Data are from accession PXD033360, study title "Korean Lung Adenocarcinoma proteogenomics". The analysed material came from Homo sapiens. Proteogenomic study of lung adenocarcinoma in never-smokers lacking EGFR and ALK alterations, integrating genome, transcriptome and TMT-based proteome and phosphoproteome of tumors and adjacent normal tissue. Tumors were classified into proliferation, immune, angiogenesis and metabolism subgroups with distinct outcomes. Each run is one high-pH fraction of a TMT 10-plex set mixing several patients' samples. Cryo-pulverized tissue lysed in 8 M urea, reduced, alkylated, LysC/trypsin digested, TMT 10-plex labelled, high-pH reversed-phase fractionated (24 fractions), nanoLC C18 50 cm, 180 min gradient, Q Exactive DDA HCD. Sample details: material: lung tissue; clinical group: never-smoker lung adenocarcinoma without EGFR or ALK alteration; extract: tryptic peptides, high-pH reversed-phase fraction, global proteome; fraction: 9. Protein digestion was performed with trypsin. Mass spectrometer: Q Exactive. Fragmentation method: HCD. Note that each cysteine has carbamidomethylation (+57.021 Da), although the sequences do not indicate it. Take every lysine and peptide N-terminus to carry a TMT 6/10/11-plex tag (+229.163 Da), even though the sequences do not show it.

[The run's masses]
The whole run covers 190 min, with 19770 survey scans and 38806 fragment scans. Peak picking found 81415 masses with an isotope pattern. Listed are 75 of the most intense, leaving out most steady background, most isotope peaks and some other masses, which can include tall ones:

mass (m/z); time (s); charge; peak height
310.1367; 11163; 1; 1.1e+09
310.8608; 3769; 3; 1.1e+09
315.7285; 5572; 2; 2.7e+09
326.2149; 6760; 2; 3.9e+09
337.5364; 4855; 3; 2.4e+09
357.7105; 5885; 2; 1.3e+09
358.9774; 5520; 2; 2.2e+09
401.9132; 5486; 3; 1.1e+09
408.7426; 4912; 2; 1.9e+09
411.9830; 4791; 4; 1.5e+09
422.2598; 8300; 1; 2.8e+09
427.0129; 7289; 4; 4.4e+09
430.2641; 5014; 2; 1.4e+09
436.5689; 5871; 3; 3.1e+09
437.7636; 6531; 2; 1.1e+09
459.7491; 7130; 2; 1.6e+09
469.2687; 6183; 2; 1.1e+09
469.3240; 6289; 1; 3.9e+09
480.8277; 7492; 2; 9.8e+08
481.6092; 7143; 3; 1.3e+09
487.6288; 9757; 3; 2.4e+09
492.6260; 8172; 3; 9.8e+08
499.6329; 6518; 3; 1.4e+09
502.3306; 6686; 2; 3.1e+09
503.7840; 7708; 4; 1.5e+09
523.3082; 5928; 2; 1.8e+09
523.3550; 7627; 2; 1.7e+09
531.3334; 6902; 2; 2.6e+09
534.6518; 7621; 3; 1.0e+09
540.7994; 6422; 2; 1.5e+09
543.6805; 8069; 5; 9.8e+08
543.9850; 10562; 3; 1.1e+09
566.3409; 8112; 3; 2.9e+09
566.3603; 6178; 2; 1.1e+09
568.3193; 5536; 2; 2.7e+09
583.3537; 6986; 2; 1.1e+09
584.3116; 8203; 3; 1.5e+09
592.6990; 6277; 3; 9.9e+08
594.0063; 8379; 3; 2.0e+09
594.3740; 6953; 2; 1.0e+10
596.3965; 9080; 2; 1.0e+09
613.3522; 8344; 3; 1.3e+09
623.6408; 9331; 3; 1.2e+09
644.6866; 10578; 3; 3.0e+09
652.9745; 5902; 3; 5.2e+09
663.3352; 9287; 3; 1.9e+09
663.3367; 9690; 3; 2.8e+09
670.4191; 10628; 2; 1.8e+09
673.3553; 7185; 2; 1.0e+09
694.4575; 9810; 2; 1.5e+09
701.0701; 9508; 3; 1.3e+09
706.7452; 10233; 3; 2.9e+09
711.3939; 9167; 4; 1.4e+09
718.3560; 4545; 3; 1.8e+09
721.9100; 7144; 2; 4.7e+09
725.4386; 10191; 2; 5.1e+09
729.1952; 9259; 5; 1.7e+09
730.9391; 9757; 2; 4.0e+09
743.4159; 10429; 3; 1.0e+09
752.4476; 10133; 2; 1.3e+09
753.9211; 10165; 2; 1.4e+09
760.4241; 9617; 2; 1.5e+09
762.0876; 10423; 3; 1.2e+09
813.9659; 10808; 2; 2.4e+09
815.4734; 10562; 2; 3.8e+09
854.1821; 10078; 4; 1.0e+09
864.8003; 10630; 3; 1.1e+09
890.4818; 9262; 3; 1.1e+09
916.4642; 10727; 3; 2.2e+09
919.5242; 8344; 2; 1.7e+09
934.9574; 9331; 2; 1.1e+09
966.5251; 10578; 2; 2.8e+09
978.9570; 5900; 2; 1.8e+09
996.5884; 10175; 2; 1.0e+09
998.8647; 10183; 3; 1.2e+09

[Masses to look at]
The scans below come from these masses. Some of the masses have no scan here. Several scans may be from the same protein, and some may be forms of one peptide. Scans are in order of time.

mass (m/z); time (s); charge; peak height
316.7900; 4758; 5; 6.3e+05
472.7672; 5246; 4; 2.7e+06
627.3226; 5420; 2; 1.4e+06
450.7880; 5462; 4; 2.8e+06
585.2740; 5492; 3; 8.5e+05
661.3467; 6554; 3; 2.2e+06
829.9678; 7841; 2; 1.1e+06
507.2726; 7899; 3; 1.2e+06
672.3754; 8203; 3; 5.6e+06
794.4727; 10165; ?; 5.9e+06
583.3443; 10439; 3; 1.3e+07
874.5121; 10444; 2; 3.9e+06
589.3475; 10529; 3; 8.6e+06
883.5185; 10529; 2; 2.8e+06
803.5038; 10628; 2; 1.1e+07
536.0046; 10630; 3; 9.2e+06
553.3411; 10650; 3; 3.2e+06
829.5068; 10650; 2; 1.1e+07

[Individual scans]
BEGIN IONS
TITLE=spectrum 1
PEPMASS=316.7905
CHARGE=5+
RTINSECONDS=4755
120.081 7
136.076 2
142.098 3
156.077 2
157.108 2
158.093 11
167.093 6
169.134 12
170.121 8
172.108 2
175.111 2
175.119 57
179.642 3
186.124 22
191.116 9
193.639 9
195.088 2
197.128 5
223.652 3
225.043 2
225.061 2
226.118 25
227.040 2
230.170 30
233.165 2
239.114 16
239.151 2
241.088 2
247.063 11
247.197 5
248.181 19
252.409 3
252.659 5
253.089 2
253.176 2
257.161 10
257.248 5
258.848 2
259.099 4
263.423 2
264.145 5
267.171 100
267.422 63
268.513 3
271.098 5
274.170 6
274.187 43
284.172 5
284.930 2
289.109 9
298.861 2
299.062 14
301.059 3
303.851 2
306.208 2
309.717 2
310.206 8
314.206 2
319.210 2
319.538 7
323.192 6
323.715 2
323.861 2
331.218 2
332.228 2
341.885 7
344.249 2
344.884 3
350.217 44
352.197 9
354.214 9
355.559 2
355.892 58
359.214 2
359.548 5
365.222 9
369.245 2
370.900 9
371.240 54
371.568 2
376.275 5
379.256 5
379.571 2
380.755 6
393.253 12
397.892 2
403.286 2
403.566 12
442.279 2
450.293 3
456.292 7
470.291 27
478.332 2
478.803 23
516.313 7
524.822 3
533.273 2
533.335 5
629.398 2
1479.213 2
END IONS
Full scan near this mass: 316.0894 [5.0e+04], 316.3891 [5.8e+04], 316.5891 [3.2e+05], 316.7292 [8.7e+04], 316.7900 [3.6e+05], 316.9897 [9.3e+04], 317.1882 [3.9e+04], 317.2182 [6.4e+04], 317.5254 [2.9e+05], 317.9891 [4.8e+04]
Likeliest peptide: RFLRPGHDPVR at M+1 (0.98)
Protein: LLGL scribble cell polarity complex component 2 (LLGL2, Q6P1M3)
Fragment annotation: 175.119 = y1, 274.187 = y2, 371.240 = y3, 186.124 = y3 2+, 193.639 = b1 2+, 533.335 = b2, 267.171 = b2 2+, 323.715 = b3 2+, 450.293 = b5 2+, 478.803 = b6 2+, 319.538 = b6 3+, 365.222 = b7 3+, 403.566 = b8 3+, 157.108 = y1-H2O, 158.093 = y1-NH3, 257.161 = y2-NH3, 354.214 = y3-NH3, 516.313 = b2-NH3, 629.398 = b3-NH3, 393.253 = b4-NH3 2+, 470.291 = b6-NH3 2+, 167.093 = int GH-CO, 169.134 = int PV-CO, 195.088 = int GH, 197.128 = int PV, 120.081 = imm F, 230.170 = tag ion

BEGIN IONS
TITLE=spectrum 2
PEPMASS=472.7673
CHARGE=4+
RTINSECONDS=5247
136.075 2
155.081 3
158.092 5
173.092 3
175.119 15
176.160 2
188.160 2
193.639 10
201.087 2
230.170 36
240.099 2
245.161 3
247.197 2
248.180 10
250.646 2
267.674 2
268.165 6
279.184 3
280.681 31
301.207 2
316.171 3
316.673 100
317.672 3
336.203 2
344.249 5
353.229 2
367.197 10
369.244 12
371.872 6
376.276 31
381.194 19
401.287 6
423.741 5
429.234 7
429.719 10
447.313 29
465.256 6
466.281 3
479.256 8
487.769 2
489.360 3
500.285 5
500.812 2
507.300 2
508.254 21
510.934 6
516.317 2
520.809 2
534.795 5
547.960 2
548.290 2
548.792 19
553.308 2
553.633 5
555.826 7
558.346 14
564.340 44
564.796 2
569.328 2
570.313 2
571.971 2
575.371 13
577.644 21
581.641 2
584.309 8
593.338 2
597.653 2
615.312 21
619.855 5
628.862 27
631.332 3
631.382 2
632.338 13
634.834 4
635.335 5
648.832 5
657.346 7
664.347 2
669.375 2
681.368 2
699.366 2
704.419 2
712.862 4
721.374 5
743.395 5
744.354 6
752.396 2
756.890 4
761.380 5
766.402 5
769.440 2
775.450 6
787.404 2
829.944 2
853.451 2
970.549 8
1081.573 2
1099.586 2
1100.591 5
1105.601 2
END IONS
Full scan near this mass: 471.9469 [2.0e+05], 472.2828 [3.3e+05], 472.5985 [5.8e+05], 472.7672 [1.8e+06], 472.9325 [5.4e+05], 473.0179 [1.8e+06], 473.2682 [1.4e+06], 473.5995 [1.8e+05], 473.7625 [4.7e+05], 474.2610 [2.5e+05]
Likeliest peptide: RMDEPVRAEQAK (0.99)
Protein: LLGL scribble cell polarity complex component 2 (LLGL2, Q6P1M3)
Fragment annotation: 376.276 = y1, 447.313 = y2, 575.371 = y3, 704.419 = y4, 775.450 = y5, 466.281 = y6 2+, 564.340 = y8 2+, 628.862 = y9 2+, 193.639 = b1 2+, 632.338 = b3, 316.673 = b3 2+, 761.380 = b4, 381.194 = b4 2+, 429.719 = b5 2+, 479.256 = b6 2+, 371.872 = b7 3+, 657.346 = b9 2+, 721.374 = b10 2+, 756.890 = b11 2+, 558.346 = y3-NH3, 507.300 = y7-NH3 2+, 555.826 = y8-NH3 2+, 619.855 = y9-H2O 2+, 500.285 = b2-NH3, 250.646 = b2-NH3 2+, 615.312 = b3-NH3, 744.354 = b4-NH3, 548.792 = b7-NH3 2+, 584.309 = b8-NH3 2+, 648.832 = b9-NH3 2+, 712.862 = b10-NH3 2+, 173.092 = int AE-CO, 201.087 = int AE, 353.229 = int PVR, 553.308 = int PVRAE, 681.368 = int PVRAEQ, 230.170 = tag ion

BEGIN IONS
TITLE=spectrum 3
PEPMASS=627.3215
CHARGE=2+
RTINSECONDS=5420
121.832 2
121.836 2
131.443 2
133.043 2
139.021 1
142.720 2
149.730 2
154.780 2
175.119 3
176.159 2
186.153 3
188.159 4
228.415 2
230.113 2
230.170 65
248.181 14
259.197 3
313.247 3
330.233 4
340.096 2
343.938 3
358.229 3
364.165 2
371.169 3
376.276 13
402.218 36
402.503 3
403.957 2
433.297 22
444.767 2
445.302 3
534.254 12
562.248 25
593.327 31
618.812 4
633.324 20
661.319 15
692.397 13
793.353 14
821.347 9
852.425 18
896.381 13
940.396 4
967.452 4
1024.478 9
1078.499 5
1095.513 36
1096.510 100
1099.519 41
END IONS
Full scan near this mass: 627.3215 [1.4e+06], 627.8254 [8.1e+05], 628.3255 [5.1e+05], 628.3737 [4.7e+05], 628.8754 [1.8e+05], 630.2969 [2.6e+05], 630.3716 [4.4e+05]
Likeliest peptide: GDCVCGK (0.99)
Protein: Integrin beta-6 (ITGB6, P18564)
Fragment annotation: 376.276 = y1, 433.297 = y2, 593.327 = y3, 692.397 = y4, 852.425 = y5, 967.452 = y6, 402.218 = b2, 562.248 = b3, 661.319 = b4, 821.347 = b5, 259.197 = a1, 534.254 = a3, 633.324 = a4, 793.353 = a5, 618.812 = precursor-NH3 2+, 133.043 = imm C(cam), 230.170 = tag ion

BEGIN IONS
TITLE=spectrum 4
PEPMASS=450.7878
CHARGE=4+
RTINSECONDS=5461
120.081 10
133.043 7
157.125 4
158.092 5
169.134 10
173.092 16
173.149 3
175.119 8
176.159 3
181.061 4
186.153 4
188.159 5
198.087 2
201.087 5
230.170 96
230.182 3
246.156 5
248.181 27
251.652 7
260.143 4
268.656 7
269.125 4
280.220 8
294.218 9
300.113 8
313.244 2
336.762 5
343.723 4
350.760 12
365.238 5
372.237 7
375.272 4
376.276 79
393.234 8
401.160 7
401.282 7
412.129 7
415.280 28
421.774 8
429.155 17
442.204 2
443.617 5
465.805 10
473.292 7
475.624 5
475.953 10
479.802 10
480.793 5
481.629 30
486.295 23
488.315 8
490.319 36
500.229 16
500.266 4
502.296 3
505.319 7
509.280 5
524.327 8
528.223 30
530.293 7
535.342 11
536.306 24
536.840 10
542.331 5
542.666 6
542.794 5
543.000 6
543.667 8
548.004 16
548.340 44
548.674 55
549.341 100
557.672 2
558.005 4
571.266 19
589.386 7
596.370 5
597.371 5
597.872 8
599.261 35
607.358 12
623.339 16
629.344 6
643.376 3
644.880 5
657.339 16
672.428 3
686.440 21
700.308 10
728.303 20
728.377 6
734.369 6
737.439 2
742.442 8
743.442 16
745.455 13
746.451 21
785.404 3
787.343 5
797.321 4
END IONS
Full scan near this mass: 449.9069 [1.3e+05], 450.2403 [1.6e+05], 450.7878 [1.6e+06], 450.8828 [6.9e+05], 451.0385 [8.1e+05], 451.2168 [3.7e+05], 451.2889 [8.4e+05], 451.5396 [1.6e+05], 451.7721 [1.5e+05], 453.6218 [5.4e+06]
Likeliest peptide: KLEERPVNK (0.99)
Protein: Nucleosome-remodeling factor subunit BPTF (BPTF, Q12830)
Fragment annotation: 376.276 = y1, 490.319 = y2, 589.386 = y3, 686.440 = y4, 343.723 = y4 2+, 421.774 = y5 2+, 486.295 = y6 2+, 607.358 = y8 2+, 294.218 = b1 2+, 350.760 = b2 2+, 415.280 = b3 2+, 479.802 = b4 2+, 372.237 = b5 3+, 475.624 = b8 3+, 473.292 = y2-NH3, 549.341 = b5-NH3 2+, 597.371 = b6-H2O 2+, 230.170 = tag ion

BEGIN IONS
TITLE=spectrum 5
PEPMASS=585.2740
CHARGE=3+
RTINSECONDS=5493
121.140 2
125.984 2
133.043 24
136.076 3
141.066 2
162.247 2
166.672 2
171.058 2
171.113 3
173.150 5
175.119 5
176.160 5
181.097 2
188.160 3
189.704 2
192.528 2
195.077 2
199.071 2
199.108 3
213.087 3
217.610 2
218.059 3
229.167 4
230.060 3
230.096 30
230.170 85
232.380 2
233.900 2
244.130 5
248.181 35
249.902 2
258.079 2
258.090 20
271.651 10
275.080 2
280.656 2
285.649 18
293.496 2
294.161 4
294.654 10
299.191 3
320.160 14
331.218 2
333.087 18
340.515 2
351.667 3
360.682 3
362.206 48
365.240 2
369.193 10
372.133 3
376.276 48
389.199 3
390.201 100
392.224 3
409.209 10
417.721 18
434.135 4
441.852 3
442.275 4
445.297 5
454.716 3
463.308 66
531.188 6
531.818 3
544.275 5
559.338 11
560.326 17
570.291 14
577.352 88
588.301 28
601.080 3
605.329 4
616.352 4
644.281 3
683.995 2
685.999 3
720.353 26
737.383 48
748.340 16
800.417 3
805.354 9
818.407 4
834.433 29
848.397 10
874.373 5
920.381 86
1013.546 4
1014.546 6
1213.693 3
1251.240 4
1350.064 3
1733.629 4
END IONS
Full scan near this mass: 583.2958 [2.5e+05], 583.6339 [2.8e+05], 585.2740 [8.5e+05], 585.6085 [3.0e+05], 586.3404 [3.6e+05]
Likeliest peptide: CPTCGDPCNSK (0.99)
Protein: Integrin beta-6 (ITGB6, P18564)
Fragment annotation: 376.276 = y1, 463.308 = y2, 577.352 = y3, 737.383 = y4, 369.193 = y4 2+, 834.433 = y5, 417.721 = y5 2+, 390.201 = b1, 588.301 = b3, 805.354 = b5, 920.381 = b6, 445.297 = y2-H2O, 559.338 = y3-H2O, 560.326 = y3-NH3, 720.353 = y4-NH3, 360.682 = y4-NH3 2+, 409.209 = y5-NH3 2+, 570.291 = b3-H2O, 362.206 = a1, 171.113 = int PT-CO, 181.097 = int PT-H2O, 199.108 = int PT, 213.087 = int DP, 218.059 = int CG, 230.096 = int PC-CO, 258.090 = int PC, 275.080 = int CN, 333.087 = int CGD, 372.133 = int PCN, 434.135 = int TCGD, 531.188 = int PTCGD, 133.043 = imm C(cam), 230.170 = tag ion

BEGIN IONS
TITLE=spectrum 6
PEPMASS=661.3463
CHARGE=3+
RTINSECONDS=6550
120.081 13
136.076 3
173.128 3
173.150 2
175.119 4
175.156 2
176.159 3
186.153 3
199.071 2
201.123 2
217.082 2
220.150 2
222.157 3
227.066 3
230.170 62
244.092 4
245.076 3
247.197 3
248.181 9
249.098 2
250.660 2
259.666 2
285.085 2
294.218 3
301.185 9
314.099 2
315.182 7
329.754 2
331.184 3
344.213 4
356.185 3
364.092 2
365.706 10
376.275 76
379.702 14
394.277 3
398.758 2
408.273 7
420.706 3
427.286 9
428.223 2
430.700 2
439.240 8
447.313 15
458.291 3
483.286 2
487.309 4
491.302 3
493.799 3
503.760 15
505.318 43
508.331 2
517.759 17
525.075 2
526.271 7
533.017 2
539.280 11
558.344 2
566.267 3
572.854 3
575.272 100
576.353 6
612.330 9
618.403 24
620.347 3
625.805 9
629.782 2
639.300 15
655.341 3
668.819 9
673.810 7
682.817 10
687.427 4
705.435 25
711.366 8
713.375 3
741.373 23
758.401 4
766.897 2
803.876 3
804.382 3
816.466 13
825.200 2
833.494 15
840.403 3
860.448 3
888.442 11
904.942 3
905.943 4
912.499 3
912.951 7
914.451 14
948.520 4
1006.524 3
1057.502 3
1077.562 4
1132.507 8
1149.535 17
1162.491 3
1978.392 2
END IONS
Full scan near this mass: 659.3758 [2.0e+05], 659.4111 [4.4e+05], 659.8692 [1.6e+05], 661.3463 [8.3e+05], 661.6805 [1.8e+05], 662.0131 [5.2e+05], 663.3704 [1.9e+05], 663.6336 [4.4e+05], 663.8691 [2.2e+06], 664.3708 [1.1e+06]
Likeliest peptide: NREEFEDQSLEK (0.99)
Protein: Nucleosome-remodeling factor subunit BPTF (BPTF, Q12830)
Fragment annotation: 376.275 = y1, 505.318 = y2, 618.403 = y3, 705.435 = y4, 833.494 = y5, 948.520 = y6, 1077.562 = y7, 539.280 = y7 2+, 344.213 = b1, 250.660 = b2 2+, 315.182 = b3 2+, 758.401 = b4, 379.702 = b4 2+, 517.759 = b6 2+, 1149.535 = b7, 575.272 = b7 2+, 639.300 = b8 2+, 682.817 = b9 2+, 803.876 = b11 2+, 487.309 = y2-H2O, 687.427 = y4-H2O, 816.466 = y5-NH3, 483.286 = b2-NH3, 612.330 = b3-NH3, 741.373 = b4-NH3, 888.442 = b5-NH3, 1132.507 = b7-NH3, 566.267 = b7-H2O 2+, 673.810 = b9-H2O 2+, 655.341 = precursor-H2O 3+, 173.128 = int SL-CO, 201.123 = int SL, 217.082 = int ED-CO, 227.066 = int ED-H2O, 244.092 = int DQ, 245.076 = int ED, 120.081 = imm F, 230.170 = tag ion, 804.382 = b11 2+ M+1

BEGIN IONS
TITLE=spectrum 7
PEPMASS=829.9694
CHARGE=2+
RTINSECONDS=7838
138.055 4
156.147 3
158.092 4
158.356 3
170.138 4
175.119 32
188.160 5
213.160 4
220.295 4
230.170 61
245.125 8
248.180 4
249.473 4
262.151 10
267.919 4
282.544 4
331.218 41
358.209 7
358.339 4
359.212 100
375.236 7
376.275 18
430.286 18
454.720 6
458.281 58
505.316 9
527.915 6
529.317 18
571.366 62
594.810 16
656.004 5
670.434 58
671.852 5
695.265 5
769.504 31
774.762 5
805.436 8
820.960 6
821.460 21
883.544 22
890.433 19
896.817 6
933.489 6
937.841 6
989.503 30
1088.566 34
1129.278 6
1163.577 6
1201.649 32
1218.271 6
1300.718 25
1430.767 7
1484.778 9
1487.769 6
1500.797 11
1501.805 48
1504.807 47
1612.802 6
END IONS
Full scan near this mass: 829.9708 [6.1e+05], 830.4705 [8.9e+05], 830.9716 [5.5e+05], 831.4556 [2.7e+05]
Likeliest peptide: EVLVVNSQGEISR (0.99)
Protein: Nucleosome-remodeling factor subunit BPTF (BPTF, Q12830)
Fragment annotation: 175.119 = y1, 262.151 = y2, 375.236 = y3, 890.433 = y8, 989.503 = y9, 1088.566 = y10, 1201.649 = y11, 1300.718 = y12, 359.212 = b1, 458.281 = b2, 571.366 = b3, 670.434 = b4, 769.504 = b5, 883.544 = b6, 158.092 = y1-NH3, 245.125 = y2-NH3, 358.209 = y3-NH3, 331.218 = a1, 430.286 = a2, 820.960 = precursor-H2O 2+, 821.460 = precursor-NH3 2+, 213.160 = int VL, 230.170 = tag ion

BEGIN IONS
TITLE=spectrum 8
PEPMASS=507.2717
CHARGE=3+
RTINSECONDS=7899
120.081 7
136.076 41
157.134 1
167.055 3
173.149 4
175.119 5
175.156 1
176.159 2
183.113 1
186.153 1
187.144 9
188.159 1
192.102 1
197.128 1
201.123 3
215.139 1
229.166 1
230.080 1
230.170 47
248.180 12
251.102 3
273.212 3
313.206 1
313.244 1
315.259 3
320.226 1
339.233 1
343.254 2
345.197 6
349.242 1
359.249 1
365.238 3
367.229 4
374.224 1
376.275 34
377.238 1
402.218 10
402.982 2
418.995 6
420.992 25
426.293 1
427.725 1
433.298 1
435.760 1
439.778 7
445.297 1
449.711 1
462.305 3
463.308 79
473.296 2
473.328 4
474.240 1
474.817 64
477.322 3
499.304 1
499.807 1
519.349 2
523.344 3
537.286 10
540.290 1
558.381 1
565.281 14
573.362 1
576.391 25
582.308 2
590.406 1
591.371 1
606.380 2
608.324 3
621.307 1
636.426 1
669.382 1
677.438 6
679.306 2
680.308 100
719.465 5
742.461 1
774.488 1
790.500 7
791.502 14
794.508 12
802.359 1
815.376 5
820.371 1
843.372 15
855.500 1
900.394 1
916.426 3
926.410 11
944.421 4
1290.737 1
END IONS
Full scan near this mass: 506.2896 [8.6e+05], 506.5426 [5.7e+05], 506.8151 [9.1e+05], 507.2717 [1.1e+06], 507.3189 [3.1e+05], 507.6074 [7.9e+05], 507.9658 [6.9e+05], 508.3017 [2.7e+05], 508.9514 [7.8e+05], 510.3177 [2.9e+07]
Likeliest peptide: DGYN[Deamidated]YTLSK (0.99)
Protein: Protein S100-A11 (S100A11, P31949)
Fragment annotation: 376.275 = y1, 463.308 = y2, 576.391 = y3, 677.438 = y4, 345.197 = b1, 402.218 = b2, 565.281 = b3, 680.308 = b4, 843.372 = b5, 944.421 = b6, 359.249 = y1-NH3, 445.297 = y2-H2O, 558.381 = y3-H2O, 926.410 = b6-H2O, 374.224 = a2, 537.286 = a3, 815.376 = a5, 916.426 = a6, 183.113 = int LS-H2O, 187.144 = int TL-CO, 197.128 = int TL-H2O, 201.123 = int LS, 215.139 = int TL, 136.076 = imm Y, 230.170 = tag ion

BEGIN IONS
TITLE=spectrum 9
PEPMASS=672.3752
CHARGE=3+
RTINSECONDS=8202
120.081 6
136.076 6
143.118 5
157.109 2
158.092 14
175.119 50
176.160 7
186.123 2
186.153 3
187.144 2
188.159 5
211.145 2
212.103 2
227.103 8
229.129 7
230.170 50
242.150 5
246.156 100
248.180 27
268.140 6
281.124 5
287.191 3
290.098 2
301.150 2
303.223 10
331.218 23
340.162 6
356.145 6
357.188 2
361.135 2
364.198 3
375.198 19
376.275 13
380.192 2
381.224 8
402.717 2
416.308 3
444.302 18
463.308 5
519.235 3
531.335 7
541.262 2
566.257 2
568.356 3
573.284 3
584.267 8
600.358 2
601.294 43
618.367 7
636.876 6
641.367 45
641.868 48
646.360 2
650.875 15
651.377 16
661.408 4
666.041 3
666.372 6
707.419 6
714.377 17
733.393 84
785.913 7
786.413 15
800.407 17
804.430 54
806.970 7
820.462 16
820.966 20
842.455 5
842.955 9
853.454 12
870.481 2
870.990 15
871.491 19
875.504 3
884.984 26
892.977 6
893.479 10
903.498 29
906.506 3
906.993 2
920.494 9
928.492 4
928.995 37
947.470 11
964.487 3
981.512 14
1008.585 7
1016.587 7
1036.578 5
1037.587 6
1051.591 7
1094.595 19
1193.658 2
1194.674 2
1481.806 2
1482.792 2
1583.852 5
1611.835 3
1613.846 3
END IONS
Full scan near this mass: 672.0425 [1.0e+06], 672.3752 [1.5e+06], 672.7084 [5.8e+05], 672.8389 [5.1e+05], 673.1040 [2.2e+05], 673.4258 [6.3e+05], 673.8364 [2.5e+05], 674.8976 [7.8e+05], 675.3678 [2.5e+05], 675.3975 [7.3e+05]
Likeliest peptide: TISSDAVLQRLPEEAR at M+1 (0.99)
Protein: LLGL scribble cell polarity complex component 2 (LLGL2, Q6P1M3)
Fragment annotation: 175.119 = y1, 246.156 = y2, 375.198 = y3, 601.294 = y5, 301.150 = y5 2+, 714.377 = y6, 870.481 = y7, 641.367 = y11 2+, 785.913 = y14 2+, 842.455 = y15 2+, 331.218 = b1, 444.302 = b2, 531.335 = b3, 618.367 = b4, 733.393 = b5, 804.430 = b6, 903.498 = b7, 1016.587 = b8, 650.875 = b10 2+, 707.419 = b11 2+, 820.462 = b13 2+, 884.984 = b14 2+, 157.109 = y1-H2O, 158.092 = y1-NH3, 229.129 = y2-NH3, 357.188 = y3-H2O, 584.267 = y5-NH3, 853.454 = y7-NH3, 981.512 = y8-NH3, 1094.595 = y9-NH3, 1193.658 = y10-NH3, 600.358 = b4-H2O, 786.413 = b6-H2O, 641.868 = b10-H2O 2+, 303.223 = a1, 416.308 = a2, 875.504 = a7, 666.041 = precursor-H2O 3+, 666.372 = precursor-NH3 3+, 211.145 = int LP, 227.103 = int PE, 242.150 = int LQ, 290.098 = int SSD, 356.145 = int PEE, 361.135 = int SSDA, 230.170 = tag ion, 651.377 = b10 2+ M+1, 820.966 = b13 2+ M+1, 842.955 = y15 2+ M+1, 871.491 = y7 M+1

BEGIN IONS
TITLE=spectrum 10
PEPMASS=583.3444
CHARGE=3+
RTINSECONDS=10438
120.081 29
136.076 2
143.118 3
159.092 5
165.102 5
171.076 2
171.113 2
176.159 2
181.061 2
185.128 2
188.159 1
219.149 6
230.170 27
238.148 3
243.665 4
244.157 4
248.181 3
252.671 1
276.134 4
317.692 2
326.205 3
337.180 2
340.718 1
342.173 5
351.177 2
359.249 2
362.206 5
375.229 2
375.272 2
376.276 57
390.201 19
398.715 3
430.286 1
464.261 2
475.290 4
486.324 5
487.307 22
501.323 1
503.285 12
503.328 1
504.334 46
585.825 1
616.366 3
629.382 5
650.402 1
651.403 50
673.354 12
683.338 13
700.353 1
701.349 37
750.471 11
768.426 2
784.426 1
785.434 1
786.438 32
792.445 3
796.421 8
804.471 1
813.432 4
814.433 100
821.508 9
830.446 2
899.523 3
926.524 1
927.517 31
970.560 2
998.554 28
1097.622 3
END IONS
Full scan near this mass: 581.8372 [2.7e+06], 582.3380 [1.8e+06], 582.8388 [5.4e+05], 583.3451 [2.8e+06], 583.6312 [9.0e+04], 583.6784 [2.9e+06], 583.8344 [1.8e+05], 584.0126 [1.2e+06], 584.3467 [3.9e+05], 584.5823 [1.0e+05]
Likeliest peptide: CIE[Dehydrated]SLIAVFQK (0.45) or CIES[Dehydrated]LIAVFQK (0.40)
Localization is not certain.
Protein: Protein S100-A11 (S100A11, P31949)
Fragment annotation, taking the likeliest candidate: 376.276 = y1, 504.334 = y2, 252.671 = y2 2+, 651.403 = y3, 326.205 = y3 2+, 750.471 = y4, 821.508 = y5, 390.201 = b1, 503.285 = b2, 701.349 = b4, 814.433 = b5, 927.517 = b6, 998.554 = b7, 1097.622 = b8, 359.249 = y1-NH3, 486.324 = y2-H2O, 487.307 = y2-NH3, 244.157 = y2-NH3 2+, 317.692 = y3-NH3 2+, 683.338 = b4-H2O, 796.421 = b5-H2O, 362.206 = a1, 475.290 = a2, 673.354 = a4, 786.438 = a5, 899.523 = a6, 970.560 = a7, 143.118 = int AV-CO, 171.113 = int AV, 185.128 = int IA, 276.134 = int FQ, 120.081 = imm F, 230.170 = tag ion

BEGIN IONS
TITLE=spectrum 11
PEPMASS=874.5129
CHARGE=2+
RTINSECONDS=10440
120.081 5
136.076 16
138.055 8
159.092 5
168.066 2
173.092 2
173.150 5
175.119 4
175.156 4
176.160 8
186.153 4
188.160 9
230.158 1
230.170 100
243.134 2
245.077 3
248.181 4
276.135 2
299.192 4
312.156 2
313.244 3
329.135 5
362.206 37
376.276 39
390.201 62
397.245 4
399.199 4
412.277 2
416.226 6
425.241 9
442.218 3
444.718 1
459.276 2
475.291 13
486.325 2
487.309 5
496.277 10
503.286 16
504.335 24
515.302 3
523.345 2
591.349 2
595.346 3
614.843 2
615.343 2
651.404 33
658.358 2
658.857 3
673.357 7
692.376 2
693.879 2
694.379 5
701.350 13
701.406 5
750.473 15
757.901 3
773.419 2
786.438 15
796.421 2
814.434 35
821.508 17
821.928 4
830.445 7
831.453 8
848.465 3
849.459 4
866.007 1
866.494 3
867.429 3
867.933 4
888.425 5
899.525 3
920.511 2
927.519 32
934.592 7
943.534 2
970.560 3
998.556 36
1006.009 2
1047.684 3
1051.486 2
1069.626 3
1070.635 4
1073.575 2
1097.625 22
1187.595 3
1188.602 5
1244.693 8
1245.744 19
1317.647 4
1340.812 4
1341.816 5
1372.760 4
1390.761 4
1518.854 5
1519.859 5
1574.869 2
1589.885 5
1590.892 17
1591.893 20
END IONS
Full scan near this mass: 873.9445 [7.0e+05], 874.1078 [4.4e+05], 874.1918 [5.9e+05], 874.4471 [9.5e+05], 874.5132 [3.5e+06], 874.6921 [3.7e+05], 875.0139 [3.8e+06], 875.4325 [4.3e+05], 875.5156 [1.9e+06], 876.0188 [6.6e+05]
Likeliest peptide: CIE[Dehydrated]SLIAVFQK (0.45) or CIES[Dehydrated]LIAVFQK (0.40)
Localization is not certain.
Protein: Protein S100-A11 (S100A11, P31949)
Fragment annotation, taking the likeliest candidate: 376.276 = y1, 504.335 = y2, 651.404 = y3, 750.473 = y4, 821.508 = y5, 934.592 = y6, 1047.684 = y7, 1245.744 = y9, 390.201 = b1, 503.286 = b2, 701.350 = b4, 814.434 = b5, 927.519 = b6, 998.556 = b7, 1097.625 = b8, 1244.693 = b9, 1372.760 = b10, 486.325 = y2-H2O, 487.309 = y2-NH3, 1340.812 = y10-H2O, 796.421 = b5-H2O, 362.206 = a1, 475.291 = a2, 673.357 = a4, 786.438 = a5, 899.525 = a6, 970.560 = a7, 1069.626 = a8, 866.007 = precursor-NH3 2+, 276.135 = int FQ, 312.156 = int IE[Dehydrated]S, 425.241 = int IE[Dehydrated]SL, 120.081 = imm F, 230.170 = tag ion, 1341.816 = y10-H2O M+1

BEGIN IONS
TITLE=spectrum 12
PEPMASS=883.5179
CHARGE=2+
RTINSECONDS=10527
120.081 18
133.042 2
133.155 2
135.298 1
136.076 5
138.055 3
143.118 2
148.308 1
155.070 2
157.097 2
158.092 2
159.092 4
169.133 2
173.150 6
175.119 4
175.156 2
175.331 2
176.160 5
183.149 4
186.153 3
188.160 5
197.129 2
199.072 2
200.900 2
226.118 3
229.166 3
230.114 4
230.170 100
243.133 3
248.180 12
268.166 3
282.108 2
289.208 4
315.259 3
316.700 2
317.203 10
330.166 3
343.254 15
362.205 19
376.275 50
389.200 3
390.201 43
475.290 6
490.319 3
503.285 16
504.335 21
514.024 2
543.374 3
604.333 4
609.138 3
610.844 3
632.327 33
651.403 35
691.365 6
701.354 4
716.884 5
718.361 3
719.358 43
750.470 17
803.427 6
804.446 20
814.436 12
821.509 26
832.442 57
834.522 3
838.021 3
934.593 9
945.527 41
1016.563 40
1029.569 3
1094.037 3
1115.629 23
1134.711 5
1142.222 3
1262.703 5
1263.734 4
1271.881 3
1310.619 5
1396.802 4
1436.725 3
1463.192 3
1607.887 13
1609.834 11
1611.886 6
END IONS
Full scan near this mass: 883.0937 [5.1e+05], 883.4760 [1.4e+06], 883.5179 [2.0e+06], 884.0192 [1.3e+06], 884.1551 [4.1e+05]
Likeliest peptide: CIESLIAVFQK (0.99)
Protein: Protein S100-A11 (S100A11, P31949)
Fragment annotation: 376.275 = y1, 504.335 = y2, 651.403 = y3, 750.470 = y4, 821.509 = y5, 934.593 = y6, 1134.711 = y8, 390.201 = b1, 503.285 = b2, 632.327 = b3, 719.358 = b4, 832.442 = b5, 945.527 = b6, 1016.563 = b7, 1115.629 = b8, 1262.703 = b9, 701.354 = b4-H2O, 814.436 = b5-H2O, 362.205 = a1, 475.290 = a2, 604.333 = a3, 691.365 = a4, 804.446 = a5, 243.133 = int IE, 330.166 = int IES, 120.081 = imm F, 133.042 = imm C(cam), 230.170 = tag ion

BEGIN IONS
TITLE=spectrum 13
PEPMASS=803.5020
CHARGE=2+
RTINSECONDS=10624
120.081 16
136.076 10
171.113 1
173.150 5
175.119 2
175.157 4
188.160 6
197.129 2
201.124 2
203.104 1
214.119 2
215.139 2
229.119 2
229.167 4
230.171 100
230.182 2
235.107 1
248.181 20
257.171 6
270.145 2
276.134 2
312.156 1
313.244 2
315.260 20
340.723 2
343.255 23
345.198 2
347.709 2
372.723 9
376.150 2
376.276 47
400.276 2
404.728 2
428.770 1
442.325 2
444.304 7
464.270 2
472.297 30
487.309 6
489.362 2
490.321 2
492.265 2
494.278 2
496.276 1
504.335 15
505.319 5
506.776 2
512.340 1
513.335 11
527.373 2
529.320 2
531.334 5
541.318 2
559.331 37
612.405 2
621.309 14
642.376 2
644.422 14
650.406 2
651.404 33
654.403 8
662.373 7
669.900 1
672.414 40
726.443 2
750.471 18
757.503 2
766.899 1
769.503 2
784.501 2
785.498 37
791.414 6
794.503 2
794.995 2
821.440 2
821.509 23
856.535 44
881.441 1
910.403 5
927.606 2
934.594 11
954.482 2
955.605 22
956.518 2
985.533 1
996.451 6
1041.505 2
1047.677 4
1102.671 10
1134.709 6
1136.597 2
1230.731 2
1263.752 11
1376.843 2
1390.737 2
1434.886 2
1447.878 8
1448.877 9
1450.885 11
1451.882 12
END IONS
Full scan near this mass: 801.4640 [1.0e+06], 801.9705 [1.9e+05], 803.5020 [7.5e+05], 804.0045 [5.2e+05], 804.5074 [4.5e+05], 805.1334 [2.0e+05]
Relative to scan 12, the neutral mass is about 160.03 Da lighter. Shared peaks include scan 12's y1, y2, y3, y4, y5, y6 and y8. Shifted by that mass: scan 12's b2 to 343.255 (b1 here), b3 to 472.297 (b2 here), b4 to 559.331 (b3 here), b5 to 672.414 (b4 here), b6 to 785.498 (b5 here).
Likeliest peptide: IESLIAVFQK (0.99)
Protein: Protein S100-A11 (S100A11, P31949)
Fragment annotation: 376.276 = y1, 504.335 = y2, 651.404 = y3, 750.471 = y4, 821.509 = y5, 934.594 = y6, 1047.677 = y7, 1134.709 = y8, 1263.752 = y9, 343.255 = b1, 472.297 = b2, 559.331 = b3, 672.414 = b4, 785.498 = b5, 856.535 = b6, 955.605 = b7, 1102.671 = b8, 1230.731 = b9, 487.309 = y2-NH3, 541.318 = b3-H2O, 654.403 = b4-H2O, 315.260 = a1, 444.304 = a2, 531.334 = a3, 644.422 = a4, 757.503 = a5, 927.606 = a7, 794.503 = precursor-H2O 2+, 794.995 = precursor-NH3 2+, 171.113 = int AV, 201.124 = int SL, 276.134 = int FQ, 120.081 = imm F, 230.171 = tag ion

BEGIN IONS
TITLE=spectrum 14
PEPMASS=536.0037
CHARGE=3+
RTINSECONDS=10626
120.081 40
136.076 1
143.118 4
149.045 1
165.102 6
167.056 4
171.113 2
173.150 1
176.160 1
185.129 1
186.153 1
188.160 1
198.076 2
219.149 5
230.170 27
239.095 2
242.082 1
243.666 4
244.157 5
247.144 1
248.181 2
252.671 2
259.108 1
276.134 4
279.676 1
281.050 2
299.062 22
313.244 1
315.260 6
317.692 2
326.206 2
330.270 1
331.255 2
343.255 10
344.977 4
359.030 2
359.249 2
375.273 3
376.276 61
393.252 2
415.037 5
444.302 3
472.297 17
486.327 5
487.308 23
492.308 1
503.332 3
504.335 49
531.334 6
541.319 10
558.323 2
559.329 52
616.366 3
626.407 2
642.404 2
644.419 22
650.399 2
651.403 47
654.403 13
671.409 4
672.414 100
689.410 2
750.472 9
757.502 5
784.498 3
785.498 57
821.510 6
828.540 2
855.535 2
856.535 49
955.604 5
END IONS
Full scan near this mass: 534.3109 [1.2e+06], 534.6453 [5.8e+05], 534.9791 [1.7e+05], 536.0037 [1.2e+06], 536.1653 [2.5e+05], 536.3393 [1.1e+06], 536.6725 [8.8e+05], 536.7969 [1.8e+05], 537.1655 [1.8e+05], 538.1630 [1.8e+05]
Same neutral mass as scan 13, at another charge and at about the same time. The peaks in common include that scan's b5, b6, b7, y1, y2, y3, y4 and y5.
Likeliest peptide: IESLIAVFQK (0.99)
Protein: Protein S100-A11 (S100A11, P31949)
Fragment annotation: 376.276 = y1, 504.335 = y2, 252.671 = y2 2+, 651.403 = y3, 326.206 = y3 2+, 750.472 = y4, 821.510 = y5, 343.255 = b1, 472.297 = b2, 559.329 = b3, 672.414 = b4, 785.498 = b5, 856.535 = b6, 955.604 = b7, 359.249 = y1-NH3, 486.327 = y2-H2O, 487.308 = y2-NH3, 244.157 = y2-NH3 2+, 317.692 = y3-NH3 2+, 541.319 = b3-H2O, 654.403 = b4-H2O, 315.260 = a1, 444.302 = a2, 531.334 = a3, 644.419 = a4, 757.502 = a5, 828.540 = a6, 143.118 = int AV-CO, 171.113 = int AV, 185.129 = int IA, 219.149 = int VF-CO, 247.144 = int VF, 276.134 = int FQ, 120.081 = imm F, 230.170 = tag ion

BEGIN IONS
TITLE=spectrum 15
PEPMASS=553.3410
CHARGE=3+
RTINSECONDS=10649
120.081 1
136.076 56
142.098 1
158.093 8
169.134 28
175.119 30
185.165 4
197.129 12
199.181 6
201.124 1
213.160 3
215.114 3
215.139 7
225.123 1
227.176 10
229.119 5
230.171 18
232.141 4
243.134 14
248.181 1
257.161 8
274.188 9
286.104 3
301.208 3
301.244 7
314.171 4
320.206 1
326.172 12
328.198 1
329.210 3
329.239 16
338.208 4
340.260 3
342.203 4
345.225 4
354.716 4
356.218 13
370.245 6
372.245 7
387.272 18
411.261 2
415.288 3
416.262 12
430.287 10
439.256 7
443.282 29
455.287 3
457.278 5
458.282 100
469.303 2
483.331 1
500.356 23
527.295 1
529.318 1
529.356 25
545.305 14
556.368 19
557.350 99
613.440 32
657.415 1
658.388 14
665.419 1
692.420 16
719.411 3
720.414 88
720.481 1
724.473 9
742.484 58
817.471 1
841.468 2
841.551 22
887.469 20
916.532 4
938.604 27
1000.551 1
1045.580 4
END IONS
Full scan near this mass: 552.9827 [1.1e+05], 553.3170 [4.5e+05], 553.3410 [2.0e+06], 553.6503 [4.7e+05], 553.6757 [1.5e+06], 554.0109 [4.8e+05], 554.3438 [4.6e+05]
Likeliest peptide: VEVYPVELLLVR (0.99)
Protein: Ubiquitin carboxyl-terminal hydrolase 11 (USP11, P51784)
Fragment annotation: 175.119 = y1, 274.188 = y2, 387.272 = y3, 500.356 = y4, 613.440 = y5, 742.484 = y6, 841.551 = y7, 938.604 = y8, 329.239 = b1, 458.282 = b2, 557.350 = b3, 720.414 = b4, 817.471 = b5, 916.532 = b6, 1045.580 = b7, 158.093 = y1-NH3, 257.161 = y2-NH3, 370.245 = y3-NH3, 483.331 = y4-NH3, 724.473 = y6-H2O, 301.244 = a1, 430.287 = a2, 529.356 = a3, 692.420 = a4, 169.134 = int PV-CO, 185.165 = int LV-CO, 197.129 = int PV, 199.181 = int LL-CO, 201.124 = int EV-CO, 213.160 = int LV, 215.139 = int EL-CO, 225.123 = int EL-H2O, 227.176 = int LL, 229.119 = int EV, 243.134 = int EL, 326.172 = int PVE, 338.208 = int ELL-H2O, 340.260 = int LLL, 342.203 = int VEL, 356.218 = int ELL, 439.256 = int PVEL, 455.287 = int VELL, 469.303 = int ELLL, 665.419 = int PVELLL, 136.076 = imm Y, 230.171 = tag ion

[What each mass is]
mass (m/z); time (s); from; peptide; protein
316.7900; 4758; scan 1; RFLRPGHDPVR at M+1; LLGL2
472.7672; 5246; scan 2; RMDEPVRAEQAK; LLGL2
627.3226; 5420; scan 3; GDCVCGK; ITGB6
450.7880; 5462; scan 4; KLEERPVNK; BPTF
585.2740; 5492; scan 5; CPTCGDPCNSK; ITGB6
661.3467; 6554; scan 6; NREEFEDQSLEK; BPTF
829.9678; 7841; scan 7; EVLVVNSQGEISR; BPTF
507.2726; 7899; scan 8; DGYN[Deamidated]YTLSK; S100A11
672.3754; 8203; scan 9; TISSDAVLQRLPEEAR at M+1; LLGL2
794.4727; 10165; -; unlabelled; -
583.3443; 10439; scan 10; CIE[Dehydrated]SLIAVFQK (site uncertain); S100A11
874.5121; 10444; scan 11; CIE[Dehydrated]SLIAVFQK (site uncertain); S100A11
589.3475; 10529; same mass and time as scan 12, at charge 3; CIESLIAVFQK; S100A11
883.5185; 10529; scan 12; CIESLIAVFQK; S100A11
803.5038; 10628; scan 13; IESLIAVFQK; S100A11
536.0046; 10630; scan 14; IESLIAVFQK; S100A11
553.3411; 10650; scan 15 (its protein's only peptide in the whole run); VEVYPVELLLVR; USP11 (rests on one peptide)
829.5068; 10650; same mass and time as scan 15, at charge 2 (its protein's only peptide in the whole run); VEVYPVELLLVR; USP11 (rests on one peptide)

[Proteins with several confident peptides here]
- Scans 1, 2 and 9: 3 peptides of LLGL scribble cell polarity complex component 2 (LLGL2, Q6P1M3). These scans cover residues 3-13, 168-183 and 755-766 of its 1020 residues.
- Scans 3 and 5: 2 peptides of Integrin beta-6 (ITGB6, P18564). These scans cover residues 595-601 and 617-627 of its 788 residues.
- Scans 4, 6 and 7: 3 peptides of Nucleosome-remodeling factor subunit BPTF (BPTF, Q12830). These scans cover residues 593-604, 811-823 and 1492-1500 of its 3046 residues.
- Scans 8, 10, 11, 12, 13 and 14: 3 peptides of Protein S100-A11 (S100A11, P31949). These scans cover residues 13-23 and 28-36 of its 105 residues.